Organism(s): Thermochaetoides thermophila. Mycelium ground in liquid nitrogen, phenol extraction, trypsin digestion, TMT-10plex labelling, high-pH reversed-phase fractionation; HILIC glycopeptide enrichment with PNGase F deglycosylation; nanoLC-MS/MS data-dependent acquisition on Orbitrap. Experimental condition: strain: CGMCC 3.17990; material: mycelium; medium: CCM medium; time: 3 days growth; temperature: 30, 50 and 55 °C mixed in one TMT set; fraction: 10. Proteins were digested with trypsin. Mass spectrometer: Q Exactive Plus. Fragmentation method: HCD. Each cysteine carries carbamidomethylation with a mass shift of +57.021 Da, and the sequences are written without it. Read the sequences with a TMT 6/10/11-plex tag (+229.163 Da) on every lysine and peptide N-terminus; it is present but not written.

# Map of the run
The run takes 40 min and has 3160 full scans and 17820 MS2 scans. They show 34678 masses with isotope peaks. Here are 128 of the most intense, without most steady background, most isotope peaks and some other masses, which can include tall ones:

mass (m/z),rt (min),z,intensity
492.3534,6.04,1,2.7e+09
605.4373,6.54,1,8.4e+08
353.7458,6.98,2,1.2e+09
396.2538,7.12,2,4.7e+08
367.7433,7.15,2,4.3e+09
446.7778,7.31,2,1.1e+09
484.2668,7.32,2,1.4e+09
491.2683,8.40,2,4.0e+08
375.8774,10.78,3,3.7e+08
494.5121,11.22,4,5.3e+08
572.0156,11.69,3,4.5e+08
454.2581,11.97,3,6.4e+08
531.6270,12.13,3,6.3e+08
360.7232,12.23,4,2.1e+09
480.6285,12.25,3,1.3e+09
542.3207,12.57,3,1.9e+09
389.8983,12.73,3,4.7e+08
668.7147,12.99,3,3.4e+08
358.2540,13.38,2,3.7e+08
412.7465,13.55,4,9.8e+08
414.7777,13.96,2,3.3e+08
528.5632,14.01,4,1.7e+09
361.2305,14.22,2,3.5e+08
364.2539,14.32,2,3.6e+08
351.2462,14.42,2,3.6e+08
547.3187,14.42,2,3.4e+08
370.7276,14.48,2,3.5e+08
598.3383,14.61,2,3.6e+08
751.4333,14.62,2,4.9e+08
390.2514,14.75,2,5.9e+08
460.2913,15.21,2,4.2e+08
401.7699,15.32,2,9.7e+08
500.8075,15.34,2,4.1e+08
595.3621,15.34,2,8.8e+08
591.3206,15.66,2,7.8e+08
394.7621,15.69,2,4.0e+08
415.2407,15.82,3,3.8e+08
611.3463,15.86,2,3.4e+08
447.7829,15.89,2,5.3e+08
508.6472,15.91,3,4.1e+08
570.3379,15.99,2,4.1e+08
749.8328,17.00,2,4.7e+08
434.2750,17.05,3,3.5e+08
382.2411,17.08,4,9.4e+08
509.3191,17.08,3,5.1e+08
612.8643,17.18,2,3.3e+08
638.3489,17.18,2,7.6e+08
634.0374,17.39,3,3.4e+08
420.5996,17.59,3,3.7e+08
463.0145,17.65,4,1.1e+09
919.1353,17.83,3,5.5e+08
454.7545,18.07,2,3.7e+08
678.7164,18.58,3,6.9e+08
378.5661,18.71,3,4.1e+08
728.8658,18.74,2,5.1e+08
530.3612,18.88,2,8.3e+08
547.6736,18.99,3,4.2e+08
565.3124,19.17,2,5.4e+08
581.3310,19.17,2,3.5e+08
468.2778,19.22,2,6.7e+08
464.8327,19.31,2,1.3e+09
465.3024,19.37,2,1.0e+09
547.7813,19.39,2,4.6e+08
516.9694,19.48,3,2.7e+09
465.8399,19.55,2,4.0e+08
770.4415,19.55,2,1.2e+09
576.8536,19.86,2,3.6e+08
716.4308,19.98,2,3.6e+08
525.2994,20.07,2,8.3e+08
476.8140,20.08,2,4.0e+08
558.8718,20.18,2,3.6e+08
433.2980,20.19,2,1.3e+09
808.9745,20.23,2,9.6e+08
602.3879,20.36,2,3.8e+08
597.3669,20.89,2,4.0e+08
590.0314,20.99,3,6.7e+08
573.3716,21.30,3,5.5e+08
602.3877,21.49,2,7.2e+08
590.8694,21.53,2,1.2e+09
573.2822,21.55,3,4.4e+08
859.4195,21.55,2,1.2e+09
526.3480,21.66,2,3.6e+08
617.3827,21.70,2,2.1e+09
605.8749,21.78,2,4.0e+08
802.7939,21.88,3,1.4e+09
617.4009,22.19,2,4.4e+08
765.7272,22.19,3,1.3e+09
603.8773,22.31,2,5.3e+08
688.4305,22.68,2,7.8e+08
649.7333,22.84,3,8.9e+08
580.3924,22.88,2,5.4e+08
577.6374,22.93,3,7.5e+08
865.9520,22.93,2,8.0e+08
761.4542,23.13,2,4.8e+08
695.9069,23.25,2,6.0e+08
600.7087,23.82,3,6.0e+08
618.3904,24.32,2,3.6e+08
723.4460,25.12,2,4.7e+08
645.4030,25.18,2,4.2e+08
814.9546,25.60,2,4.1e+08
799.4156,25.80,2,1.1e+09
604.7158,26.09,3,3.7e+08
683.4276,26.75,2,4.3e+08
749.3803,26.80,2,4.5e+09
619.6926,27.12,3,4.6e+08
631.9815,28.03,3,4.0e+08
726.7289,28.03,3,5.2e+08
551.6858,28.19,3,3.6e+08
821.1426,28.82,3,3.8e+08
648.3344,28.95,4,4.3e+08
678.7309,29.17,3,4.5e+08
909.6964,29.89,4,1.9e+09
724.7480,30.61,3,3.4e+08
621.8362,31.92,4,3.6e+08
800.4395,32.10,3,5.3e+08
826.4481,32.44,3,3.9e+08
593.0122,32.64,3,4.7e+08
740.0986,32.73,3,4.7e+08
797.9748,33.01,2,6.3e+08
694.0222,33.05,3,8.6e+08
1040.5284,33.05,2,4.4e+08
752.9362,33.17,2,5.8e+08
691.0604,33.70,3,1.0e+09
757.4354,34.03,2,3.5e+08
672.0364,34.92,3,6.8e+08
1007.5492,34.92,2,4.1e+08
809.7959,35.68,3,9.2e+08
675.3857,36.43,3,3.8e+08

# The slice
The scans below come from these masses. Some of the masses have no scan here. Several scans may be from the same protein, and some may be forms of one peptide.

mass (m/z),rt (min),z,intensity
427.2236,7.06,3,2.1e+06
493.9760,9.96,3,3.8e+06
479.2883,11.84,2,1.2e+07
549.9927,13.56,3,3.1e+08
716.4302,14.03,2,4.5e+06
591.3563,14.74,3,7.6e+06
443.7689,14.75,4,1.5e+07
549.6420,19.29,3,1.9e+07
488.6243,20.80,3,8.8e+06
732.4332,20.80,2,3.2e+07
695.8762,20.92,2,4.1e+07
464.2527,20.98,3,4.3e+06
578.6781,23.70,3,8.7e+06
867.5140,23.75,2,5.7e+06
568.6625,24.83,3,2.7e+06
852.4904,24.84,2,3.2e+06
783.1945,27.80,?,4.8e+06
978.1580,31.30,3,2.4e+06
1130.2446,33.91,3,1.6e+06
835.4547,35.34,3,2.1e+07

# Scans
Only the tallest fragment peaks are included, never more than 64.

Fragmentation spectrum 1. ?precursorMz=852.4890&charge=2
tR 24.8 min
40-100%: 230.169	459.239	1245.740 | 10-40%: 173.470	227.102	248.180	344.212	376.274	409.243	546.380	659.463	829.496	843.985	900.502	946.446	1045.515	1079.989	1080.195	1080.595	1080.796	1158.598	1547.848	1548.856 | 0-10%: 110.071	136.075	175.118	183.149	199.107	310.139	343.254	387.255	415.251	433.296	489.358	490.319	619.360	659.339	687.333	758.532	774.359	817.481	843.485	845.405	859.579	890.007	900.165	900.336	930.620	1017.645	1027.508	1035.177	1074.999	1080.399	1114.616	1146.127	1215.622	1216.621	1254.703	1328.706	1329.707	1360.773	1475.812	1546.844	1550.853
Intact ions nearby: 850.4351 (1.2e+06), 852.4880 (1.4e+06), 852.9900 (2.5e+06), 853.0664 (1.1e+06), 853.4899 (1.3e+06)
Explained peaks:
376.274 → y1 +K
489.358 → y2 +I
546.380 → y3 +G
659.463 → y4 +I
758.532 → y5 +V
859.579 → y6 +T
930.620 → y7 +A
1017.645 → y8 +S
1245.740 → y10 +PM
1360.773 → y11 +D
344.212 → b1 +N
459.239 → b2 +D
687.333 → b4 +PM
774.359 → b5 +S
845.405 → b6 +A
946.446 → b7 +T
1045.515 → b8 +V
1158.598 → b9 +I
1215.622 → b10 +G
1328.706 → b11 +I
1027.508 → b8-H2O
659.339 → a4
843.485 → p-H2O^2
230.169 → tag ion
843.985 → p-H2O^2 iso1
1216.621 → b10 iso1
1329.707 → b11 iso1
First choice: NDPMSATVIGIK [very strong, 99%]

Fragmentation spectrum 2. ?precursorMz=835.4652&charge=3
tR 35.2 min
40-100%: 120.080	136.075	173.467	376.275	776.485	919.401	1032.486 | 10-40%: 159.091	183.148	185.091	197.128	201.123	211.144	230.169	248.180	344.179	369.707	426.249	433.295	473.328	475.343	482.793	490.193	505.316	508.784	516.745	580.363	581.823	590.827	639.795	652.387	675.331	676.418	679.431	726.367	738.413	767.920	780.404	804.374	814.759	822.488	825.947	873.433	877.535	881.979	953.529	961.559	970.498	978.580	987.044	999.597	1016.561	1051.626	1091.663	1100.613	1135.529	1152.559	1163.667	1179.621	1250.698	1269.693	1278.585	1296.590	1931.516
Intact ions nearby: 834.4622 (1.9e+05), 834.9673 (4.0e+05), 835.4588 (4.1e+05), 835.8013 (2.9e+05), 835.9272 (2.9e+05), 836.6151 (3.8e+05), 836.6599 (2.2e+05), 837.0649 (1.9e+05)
Explained peaks: no ion series assigned
First choice: no peptide assigned

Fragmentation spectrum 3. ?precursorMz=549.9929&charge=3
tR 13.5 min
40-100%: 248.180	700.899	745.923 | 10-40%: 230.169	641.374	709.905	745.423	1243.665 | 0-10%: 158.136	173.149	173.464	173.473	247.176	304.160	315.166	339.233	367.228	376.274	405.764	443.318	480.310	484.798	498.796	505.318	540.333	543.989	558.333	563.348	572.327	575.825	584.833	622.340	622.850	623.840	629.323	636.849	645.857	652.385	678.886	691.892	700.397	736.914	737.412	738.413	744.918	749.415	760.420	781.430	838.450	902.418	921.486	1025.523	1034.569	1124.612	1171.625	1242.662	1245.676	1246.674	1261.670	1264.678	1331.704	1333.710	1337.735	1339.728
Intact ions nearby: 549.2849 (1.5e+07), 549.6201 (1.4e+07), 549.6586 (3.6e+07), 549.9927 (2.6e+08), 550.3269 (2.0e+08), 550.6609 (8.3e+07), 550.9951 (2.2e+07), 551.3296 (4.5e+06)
Explained peaks: no ion series assigned
First choice: no confident match

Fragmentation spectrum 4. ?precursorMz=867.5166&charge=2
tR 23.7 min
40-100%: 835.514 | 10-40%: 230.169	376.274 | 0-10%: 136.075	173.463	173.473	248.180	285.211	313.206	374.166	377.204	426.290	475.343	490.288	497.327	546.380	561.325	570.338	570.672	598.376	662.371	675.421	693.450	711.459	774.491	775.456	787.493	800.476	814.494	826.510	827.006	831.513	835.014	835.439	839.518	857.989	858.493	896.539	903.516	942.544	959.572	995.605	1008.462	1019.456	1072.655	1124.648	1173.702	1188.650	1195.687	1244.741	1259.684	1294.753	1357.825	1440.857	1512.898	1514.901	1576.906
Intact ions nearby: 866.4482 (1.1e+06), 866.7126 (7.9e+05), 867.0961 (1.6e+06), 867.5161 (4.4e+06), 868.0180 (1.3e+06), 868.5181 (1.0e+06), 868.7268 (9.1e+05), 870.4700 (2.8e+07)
Explained peaks:
376.274 → y1 +K
475.343 → y2 +V
546.380 → y3 +A
675.421 → y4 +E
774.491 → y5 +V
831.513 → y6 +G
959.572 → y7 +Q
1072.655 → y8 +L
1173.702 → y9 +T
1244.741 → y10 +A
1357.825 → y11 +L
377.204 → b1 +M(+15.99)
490.288 → b2 +L
561.325 → b3 +A
662.371 → b4 +T
775.456 → b5 +L
903.516 → b6 +Q
1188.650 → b9 +GVE
1259.684 → b10 +A
426.290 → b2-CH4SO
497.327 → b3-CH4SO
598.376 → b4-CH4SO
711.459 → b5-CH4SO
839.518 → b6-CH4SO
896.539 → b7-CH4SO
995.605 → b8-CH4SO
1124.648 → b9-CH4SO
1195.687 → b10-CH4SO
1294.753 → b11-CH4SO
835.514 → p-CH4SO^2
230.169 → tag ion
First choice: M(+15.99)LATLQGVEAVK [very strong, 99%]

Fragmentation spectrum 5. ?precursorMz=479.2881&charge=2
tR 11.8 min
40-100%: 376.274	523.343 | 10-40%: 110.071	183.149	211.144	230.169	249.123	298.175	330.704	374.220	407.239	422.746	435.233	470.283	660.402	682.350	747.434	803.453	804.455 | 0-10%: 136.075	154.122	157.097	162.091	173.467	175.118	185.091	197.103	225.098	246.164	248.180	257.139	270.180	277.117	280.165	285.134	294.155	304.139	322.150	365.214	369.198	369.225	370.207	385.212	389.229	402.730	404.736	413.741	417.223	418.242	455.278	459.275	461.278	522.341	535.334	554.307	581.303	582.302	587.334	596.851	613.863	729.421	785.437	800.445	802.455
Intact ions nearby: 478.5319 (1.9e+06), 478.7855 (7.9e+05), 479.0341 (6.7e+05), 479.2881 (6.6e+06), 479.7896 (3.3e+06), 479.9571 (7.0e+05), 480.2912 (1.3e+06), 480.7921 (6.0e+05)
Explained peaks: no ion series assigned
First choice: not identified

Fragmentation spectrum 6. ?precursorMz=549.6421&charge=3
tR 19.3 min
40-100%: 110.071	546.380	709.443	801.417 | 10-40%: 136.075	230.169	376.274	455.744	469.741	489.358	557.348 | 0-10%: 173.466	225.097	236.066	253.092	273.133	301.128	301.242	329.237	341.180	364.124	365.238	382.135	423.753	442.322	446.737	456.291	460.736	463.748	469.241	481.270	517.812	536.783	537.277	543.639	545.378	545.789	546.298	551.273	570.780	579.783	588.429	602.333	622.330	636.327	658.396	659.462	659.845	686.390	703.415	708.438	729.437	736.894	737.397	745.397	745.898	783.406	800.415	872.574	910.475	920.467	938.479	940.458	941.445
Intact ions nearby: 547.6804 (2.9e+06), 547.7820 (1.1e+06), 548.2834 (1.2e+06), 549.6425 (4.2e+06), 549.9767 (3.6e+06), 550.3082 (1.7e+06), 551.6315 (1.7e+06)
Explained peaks:
376.274 → y1 +K
489.358 → y2 +L
546.380 → y3 +G
709.443 → y4 +Y
423.753 → y5^2 +H
481.270 → y6^2 +D
545.789 → y7^2 +E
659.845 → y9^2 +LD
329.237 → b1 +V
442.322 → b2 +L
557.348 → b3 +D
686.390 → b4 +E
801.417 → b5 +D
938.479 → b6 +H
469.741 → b6^2
551.273 → b7^2 +Y
579.783 → b8^2 +G
636.327 → b9^2 +L
536.783 → y7-H2O^2
537.277 → y7-NH3^2
783.406 → b5-H2O
920.467 → b6-H2O
460.736 → b6-H2O^2
570.780 → b8-H2O^2
301.242 → a1
658.396 → a4
910.475 → a6
543.639 → p-H2O^3
225.097 → internal-DH-CO
253.092 → internal-DH
273.133 → internal-HY-CO
301.128 → internal-HY
364.124 → internal-EDH-H2O
382.135 → internal-EDH
110.071 → immonium H
136.075 → immonium Y
230.169 → tag ion
First choice: VLDEDHYGLK [very strong, 99%]

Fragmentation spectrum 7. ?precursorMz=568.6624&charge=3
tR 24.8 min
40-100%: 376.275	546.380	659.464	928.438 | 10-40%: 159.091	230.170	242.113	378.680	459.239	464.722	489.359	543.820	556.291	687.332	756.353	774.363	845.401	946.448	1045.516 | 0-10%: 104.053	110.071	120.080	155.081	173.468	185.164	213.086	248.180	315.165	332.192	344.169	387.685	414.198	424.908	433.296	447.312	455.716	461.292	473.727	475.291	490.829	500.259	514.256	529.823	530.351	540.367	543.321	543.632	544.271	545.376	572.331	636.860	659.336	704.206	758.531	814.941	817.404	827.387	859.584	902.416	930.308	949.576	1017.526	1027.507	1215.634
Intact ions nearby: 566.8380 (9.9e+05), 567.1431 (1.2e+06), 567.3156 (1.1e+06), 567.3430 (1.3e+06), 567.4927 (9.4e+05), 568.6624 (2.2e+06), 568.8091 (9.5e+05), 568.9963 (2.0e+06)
The same neutral mass as scan 1, in a different charge state and at about the same time. Shared peaks include that scan's b7, b8, y1, y2, y3, y4, y5 and y6.
Explained peaks:
376.275 → y1 +K
489.359 → y2 +I
546.380 → y3 +G
659.464 → y4 +I
758.531 → y5 +V
859.584 → y6 +T
459.239 → b2 +ND
556.291 → b3 +P
687.332 → b4 +M
774.363 → b5 +S
845.401 → b6 +A
946.448 → b7 +T
1045.516 → b8 +V
756.353 → b5-H2O
827.387 → b6-H2O
928.438 → b7-H2O
1027.507 → b8-H2O
659.336 → a4
817.404 → a6
1017.526 → a8
213.086 → internal-DP
104.053 → immonium M
230.170 → tag ion
First choice: NDPMSATVIGIK [very strong, 99%]

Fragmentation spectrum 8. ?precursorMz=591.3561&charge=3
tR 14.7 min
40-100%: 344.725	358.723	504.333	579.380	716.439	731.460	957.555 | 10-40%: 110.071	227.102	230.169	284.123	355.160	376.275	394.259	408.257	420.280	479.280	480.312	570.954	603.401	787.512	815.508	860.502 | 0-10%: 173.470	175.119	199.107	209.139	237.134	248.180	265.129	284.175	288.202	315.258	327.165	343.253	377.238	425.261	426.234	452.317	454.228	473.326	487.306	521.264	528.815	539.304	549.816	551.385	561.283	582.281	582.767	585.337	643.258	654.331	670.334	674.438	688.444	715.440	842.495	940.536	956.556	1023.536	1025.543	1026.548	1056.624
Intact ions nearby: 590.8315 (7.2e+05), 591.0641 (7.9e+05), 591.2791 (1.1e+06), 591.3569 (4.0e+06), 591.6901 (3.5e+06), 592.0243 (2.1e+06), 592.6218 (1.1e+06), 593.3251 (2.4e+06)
Explained peaks:
376.275 → y1 +K
504.333 → y2 +Q
603.401 → y3 +V
674.438 → y4 +A
731.460 → y5 +G
860.502 → y6 +E
957.555 → y7 +P
479.280 → y7^2
1056.624 → y8 +V
528.815 → y8^2
343.253 → b1 +I
480.312 → b2 +H
579.380 → b3 +V
716.439 → b4 +H
358.723 → b4^2
815.508 → b5 +V
408.257 → b5^2
549.816 → b8^2 +PEG
585.337 → b9^2 +A
487.306 → y2-NH3
842.495 → y6-H2O
940.536 → y7-NH3
315.258 → a1
452.317 → a2
551.385 → a3
688.444 → a4
787.512 → a5
199.107 → internal-PE-CO
209.139 → internal-HV-CO
227.102 → internal-PE
237.134 → internal-HV
284.123 → internal-PEG
355.160 → internal-PEGA
454.228 → internal-PEGAV
110.071 → immonium H
230.169 → tag ion
First choice: IHVHVPEGAVQK [very strong, 99%]

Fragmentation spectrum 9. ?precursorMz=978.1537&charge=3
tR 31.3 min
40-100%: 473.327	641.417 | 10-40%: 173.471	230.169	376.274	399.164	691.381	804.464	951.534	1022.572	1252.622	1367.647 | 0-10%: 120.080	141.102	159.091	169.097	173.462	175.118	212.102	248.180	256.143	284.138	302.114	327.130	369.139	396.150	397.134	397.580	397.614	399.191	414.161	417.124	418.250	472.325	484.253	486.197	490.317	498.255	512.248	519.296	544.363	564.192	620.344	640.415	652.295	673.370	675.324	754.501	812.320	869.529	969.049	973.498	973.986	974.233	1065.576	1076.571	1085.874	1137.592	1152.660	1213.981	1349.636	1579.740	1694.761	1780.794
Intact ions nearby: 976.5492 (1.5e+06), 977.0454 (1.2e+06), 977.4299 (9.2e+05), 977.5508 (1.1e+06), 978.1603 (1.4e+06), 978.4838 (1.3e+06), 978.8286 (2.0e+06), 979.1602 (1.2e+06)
Explained peaks:
376.274 → y1 +K
473.327 → y2 +P
544.363 → y3 +A
641.417 → y4 +P
754.501 → y5 +I
869.529 → y6 +D
1152.660 → y8 +PW
418.250 → b2 +ST
519.296 → b3 +T
620.344 → b4 +T
691.381 → b5 +A
804.464 → b6 +L
951.534 → b7 +F
1022.572 → b8 +A
1137.592 → b9 +D
1252.622 → b10 +D
1367.647 → b11 +D
1780.794 → b15
673.370 → b5-H2O
1349.636 → b11-H2O
141.102 → internal-PA-CO
169.097 → internal-PA
212.102 → internal-PN
256.143 → internal-PW-CO
284.138 → internal-PW
302.114 → internal-WD
327.130 → internal-DPN
399.164 → internal-PWD
414.161 → internal-PNDS
417.124 → internal-ADDD
486.197 → internal-DSPW
512.248 → internal-PWDI
120.080 → immonium F
159.091 → immonium W
230.169 → tag ion
First choice: STTTALFADDDPNDSPWDIPAPK [very strong, 99%]

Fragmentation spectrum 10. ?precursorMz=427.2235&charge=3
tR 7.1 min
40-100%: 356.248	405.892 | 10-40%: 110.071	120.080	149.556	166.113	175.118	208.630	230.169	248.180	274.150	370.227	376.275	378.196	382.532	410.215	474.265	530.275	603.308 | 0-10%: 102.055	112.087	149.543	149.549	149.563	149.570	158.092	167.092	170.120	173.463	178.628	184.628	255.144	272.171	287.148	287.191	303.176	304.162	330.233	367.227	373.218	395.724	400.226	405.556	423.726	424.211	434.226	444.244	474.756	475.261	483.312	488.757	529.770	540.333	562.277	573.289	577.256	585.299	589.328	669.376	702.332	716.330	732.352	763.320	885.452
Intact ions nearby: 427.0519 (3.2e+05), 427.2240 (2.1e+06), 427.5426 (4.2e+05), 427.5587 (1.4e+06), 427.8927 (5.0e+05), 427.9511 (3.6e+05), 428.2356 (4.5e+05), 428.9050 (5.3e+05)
Explained peaks:
175.118 → y1 +R
166.113 → y2^2 +R
274.150 → y4^2 +SE
423.726 → y7^2 +LGE
287.191 → b1 +G
434.226 → b2 +M(+15.99)
158.092 → y1-NH3
716.330 → y6-NH3
370.227 → b2-CH4SO
483.312 → b3-CH4SO
540.333 → b4-CH4SO
669.376 → b5-CH4SO
885.452 → b7-CH4SO
405.892 → p-CH4SO^3
102.055 → immonium E
112.087 → immonium R-NH3
230.169 → tag ion
First choice: GM(+15.99)LGESERR [weak, 55%]

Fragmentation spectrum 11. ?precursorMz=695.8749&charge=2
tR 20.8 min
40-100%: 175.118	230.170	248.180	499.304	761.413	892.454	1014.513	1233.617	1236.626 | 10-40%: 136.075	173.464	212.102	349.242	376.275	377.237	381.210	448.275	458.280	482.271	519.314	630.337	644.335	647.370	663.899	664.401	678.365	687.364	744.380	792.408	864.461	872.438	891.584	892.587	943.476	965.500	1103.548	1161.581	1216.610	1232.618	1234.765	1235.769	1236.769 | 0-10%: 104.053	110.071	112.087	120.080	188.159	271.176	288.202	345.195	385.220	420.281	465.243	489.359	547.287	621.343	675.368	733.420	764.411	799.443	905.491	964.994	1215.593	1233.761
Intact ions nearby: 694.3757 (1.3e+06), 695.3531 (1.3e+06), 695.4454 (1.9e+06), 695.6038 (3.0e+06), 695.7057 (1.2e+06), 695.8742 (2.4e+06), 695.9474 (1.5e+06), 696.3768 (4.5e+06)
Explained peaks:
175.118 → y1 +R
288.202 → y2 +L
630.337 → y5 +MPN
744.380 → y6 +N
872.438 → y7 +Q
943.476 → y8 +A
1014.513 → y9 +A
377.237 → b1 +F
448.275 → b2 +A
519.314 → b3 +A
647.370 → b4 +Q
761.413 → b5 +N
892.454 → b6 +M
1103.548 → b8 +PN
271.176 → y2-NH3
385.220 → y3-NH3
482.271 → y4-NH3
349.242 → a1
420.281 → a2
733.420 → a5
864.461 → a6
687.364 → p-NH3^2
212.102 → internal-PN
104.053 → immonium M
112.087 → immonium R-NH3
120.080 → immonium F
230.170 → tag ion
First choice: FAAQNMPNLR [very strong, 99%]

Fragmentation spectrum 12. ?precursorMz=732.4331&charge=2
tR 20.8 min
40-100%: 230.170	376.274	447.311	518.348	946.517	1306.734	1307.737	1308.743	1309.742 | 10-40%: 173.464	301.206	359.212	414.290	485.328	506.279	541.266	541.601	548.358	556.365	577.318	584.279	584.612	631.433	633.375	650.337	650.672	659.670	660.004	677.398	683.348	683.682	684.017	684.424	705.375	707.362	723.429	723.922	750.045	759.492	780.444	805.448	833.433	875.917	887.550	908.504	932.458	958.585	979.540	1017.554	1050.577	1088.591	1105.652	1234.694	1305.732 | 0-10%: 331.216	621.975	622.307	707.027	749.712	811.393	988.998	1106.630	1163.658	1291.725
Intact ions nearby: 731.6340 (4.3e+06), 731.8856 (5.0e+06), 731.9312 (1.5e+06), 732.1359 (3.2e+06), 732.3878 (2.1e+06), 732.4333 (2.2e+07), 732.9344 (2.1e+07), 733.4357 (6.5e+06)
Explained peaks:
376.274 → y1 +K
447.311 → y2 +A
518.348 → y3 +A
633.375 → y4 +D
780.444 → y5 +F
908.504 → y6 +Q
979.540 → y7 +A
1050.577 → y8 +A
1163.658 → y9 +I
301.206 → b1 +A
414.290 → b2 +I
485.328 → b3 +A
556.365 → b4 +A
684.424 → b5 +Q
946.517 → b7 +FD
1017.554 → b8 +A
1088.591 → b9 +A
723.429 → p-H2O^2
723.922 → p-NH3^2
230.170 → tag ion
First choice: AIAAQFDAAK [very strong, 99%]

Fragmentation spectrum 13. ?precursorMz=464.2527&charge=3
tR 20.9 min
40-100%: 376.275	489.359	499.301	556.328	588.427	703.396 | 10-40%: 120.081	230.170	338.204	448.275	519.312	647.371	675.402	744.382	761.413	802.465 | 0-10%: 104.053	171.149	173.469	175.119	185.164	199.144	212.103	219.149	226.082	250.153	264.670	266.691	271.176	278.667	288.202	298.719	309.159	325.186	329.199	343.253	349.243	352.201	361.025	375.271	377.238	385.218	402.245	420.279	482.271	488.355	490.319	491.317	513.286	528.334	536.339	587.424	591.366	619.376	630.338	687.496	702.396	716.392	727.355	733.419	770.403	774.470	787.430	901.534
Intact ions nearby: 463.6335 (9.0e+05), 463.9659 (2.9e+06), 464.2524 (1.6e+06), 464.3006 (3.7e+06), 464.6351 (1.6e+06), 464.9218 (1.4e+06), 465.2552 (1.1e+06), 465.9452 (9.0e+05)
The same neutral mass as scan 11, at another charge and at about the same time. The peaks in common include scan 11's b2, b3, b4, b5, y1, y2, y5 and y6.
Explained peaks:
175.119 → y1 +R
288.202 → y2 +L
402.245 → y3 +N
499.301 → y4 +P
250.153 → y4^2
630.338 → y5 +M
744.382 → y6 +N
377.238 → b1 +F
448.275 → b2 +A
519.312 → b3 +A
647.371 → b4 +Q
761.413 → b5 +N
271.176 → y2-NH3
385.218 → y3-NH3
482.271 → y4-NH3
727.355 → y6-NH3
349.243 → a1
420.279 → a2
491.317 → a3
619.376 → a4
733.419 → a5
325.186 → internal-PNL
104.053 → immonium M
120.081 → immonium F
230.170 → tag ion
First choice: FAAQNMPNLR [very strong, 99%]

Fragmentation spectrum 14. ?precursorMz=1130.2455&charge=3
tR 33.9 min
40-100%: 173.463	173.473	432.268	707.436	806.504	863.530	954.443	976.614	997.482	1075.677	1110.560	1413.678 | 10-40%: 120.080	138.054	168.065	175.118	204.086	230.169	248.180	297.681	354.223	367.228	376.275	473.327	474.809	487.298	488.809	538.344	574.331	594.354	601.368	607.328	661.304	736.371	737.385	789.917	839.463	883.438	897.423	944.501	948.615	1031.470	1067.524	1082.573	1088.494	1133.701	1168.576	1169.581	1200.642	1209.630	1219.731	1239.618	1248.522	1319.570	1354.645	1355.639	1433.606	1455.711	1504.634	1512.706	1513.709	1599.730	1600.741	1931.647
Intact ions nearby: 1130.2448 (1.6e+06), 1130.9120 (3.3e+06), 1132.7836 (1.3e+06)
Explained peaks:
175.118 → y1 +R
487.298 → y4 +ALQ
574.331 → y5 +S
737.385 → y6 +Y
897.423 → y7 +C
954.443 → y8 +G
1067.524 → y9 +I
1168.576 → y10 +T
1239.618 → y11 +A
1354.645 → y12 +D
1512.706 → y14 +GT
1599.730 → y15 +S
367.228 → b1 +H
594.354 → b3 +LN
297.681 → b3^2
707.436 → b4 +I
354.223 → b4^2
806.504 → b5 +V
863.530 → b6 +G
432.268 → b6^2
976.614 → b7 +L
488.809 → b7^2
1075.677 → b8 +V
538.344 → b8^2
1219.731 → b10 +GS
601.368 → b10-H2O^2
1209.630 → b22-NH3^2
948.615 → a7
230.169 → tag ion
1169.581 → y10 iso1
1355.639 → y12 iso1
1513.709 → y14 iso1
1600.741 → y15 iso1
First choice: HLNIVGLVGSIDNDLSGTDATIGCYSALQR [very strong, 99%]

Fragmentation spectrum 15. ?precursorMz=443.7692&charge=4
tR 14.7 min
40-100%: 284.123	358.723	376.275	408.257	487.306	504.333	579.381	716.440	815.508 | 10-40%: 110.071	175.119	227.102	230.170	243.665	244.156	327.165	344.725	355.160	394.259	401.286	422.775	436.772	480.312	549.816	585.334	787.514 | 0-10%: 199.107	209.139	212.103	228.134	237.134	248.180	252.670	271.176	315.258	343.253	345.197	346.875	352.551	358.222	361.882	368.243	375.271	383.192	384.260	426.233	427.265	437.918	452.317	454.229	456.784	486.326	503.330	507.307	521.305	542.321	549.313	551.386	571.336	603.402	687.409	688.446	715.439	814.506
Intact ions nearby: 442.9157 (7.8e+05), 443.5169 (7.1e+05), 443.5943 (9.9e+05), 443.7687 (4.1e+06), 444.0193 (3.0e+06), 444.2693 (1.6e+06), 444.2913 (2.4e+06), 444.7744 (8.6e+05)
Same neutral mass as scan 8, at another charge and at about the same time. Shared peaks include that scan's b4^2, b5, b5^2, b8^2, b9^2, y1, y2 and y3.
Explained peaks:
376.275 → y1 +K
504.333 → y2 +Q
252.670 → y2^2
603.402 → y3 +V
343.253 → b1 +I
480.312 → b2 +H
579.381 → b3 +V
716.440 → b4 +H
358.723 → b4^2
815.508 → b5 +V
408.257 → b5^2
456.784 → b6^2 +P
521.305 → b7^2 +E
549.816 → b8^2 +G
585.334 → b9^2 +A
486.326 → y2-H2O
487.306 → y2-NH3
244.156 → y2-NH3^2
315.258 → a1
452.317 → a2
551.386 → a3
688.446 → a4
787.514 → a5
199.107 → internal-PE-CO
209.139 → internal-HV-CO
227.102 → internal-PE
228.134 → internal-VQ
237.134 → internal-HV
284.123 → internal-PEG
355.160 → internal-PEGA
383.192 → internal-VPEG
454.229 → internal-PEGAV
110.071 → immonium H
230.170 → tag ion
First choice: IHVHVPEGAVQK [very strong, 99%]

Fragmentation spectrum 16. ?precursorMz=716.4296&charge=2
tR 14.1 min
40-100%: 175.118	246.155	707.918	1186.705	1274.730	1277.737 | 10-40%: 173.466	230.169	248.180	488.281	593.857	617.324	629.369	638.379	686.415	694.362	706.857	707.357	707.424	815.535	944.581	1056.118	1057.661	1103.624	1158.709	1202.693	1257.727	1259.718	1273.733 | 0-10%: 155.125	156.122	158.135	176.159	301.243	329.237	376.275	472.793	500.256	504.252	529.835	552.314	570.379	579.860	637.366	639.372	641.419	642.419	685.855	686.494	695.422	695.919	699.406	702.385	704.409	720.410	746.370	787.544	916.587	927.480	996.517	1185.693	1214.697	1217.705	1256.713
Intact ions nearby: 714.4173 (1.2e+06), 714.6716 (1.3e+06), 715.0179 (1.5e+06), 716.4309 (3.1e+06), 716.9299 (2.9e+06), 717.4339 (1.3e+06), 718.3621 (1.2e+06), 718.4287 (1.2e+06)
Explained peaks: no ion series assigned
First choice: unidentified

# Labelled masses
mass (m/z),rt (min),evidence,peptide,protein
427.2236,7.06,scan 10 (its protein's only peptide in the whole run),GM(+15.99)LGESERR (uncertain),"40S ribosomal protein s10-like protein (G0RZD8), if the peptide is right (rests on one peptide)"
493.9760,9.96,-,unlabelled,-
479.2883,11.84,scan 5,unlabelled,-
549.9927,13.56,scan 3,unlabelled,-
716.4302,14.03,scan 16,unlabelled,-
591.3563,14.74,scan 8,IHVHVPEGAVQK,PIM1
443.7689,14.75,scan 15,IHVHVPEGAVQK,PIM1
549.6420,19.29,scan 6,VLDEDHYGLK,PIM1
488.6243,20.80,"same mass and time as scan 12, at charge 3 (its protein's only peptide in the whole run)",AIAAQFDAAK,GPI ethanolamine phosphate transferase 3-like protein (G0S4R5) (rests on one peptide)
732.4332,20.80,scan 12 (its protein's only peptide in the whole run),AIAAQFDAAK,GPI ethanolamine phosphate transferase 3-like protein (G0S4R5) (rests on one peptide)
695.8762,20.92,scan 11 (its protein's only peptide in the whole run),FAAQNMPNLR,D-isomer specific 2-hydroxyacid dehydrogenase NAD-binding domain-containing protein (G0SEP8) (rests on one peptide)
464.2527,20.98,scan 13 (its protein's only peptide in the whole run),FAAQNMPNLR,D-isomer specific 2-hydroxyacid dehydrogenase NAD-binding domain-containing protein (G0SEP8) (rests on one peptide)
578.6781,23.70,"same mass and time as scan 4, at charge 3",M(+15.99)LATLQGVEAVK,ATP-dependent 6-phosphofructokinase (G0S1R4)
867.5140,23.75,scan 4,M(+15.99)LATLQGVEAVK,ATP-dependent 6-phosphofructokinase (G0S1R4)
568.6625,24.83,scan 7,NDPMSATVIGIK,ATP-dependent 6-phosphofructokinase (G0S1R4)
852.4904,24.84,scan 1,NDPMSATVIGIK,ATP-dependent 6-phosphofructokinase (G0S1R4)
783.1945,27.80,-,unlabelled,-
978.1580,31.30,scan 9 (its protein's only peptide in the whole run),STTTALFADDDPNDSPWDIPAPK,Sorting nexin MVP1 (G0SFU7) (rests on one peptide)
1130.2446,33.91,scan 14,HLNIVGLVGSIDNDLSGTDATIGCYSALQR,ATP-dependent 6-phosphofructokinase (G0S1R4)
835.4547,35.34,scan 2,unlabelled,-

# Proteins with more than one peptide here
- Scans 1, 4, 7 and 14: 3 peptides of ATP-dependent 6-phosphofructokinase (CTHT_0014530, G0S1R4, Chaetomium thermophilum). These scans cover residues 295-324, 453-464 and 858-869 of its 936 residues.
- Scans 6, 8 and 15: 2 peptides of Lon protease homolog, mitochondrial (PIM1, G0S8D7, Chaetomium thermophilum). These scans cover residues 569-578 and 992-1003 of its 1143 residues.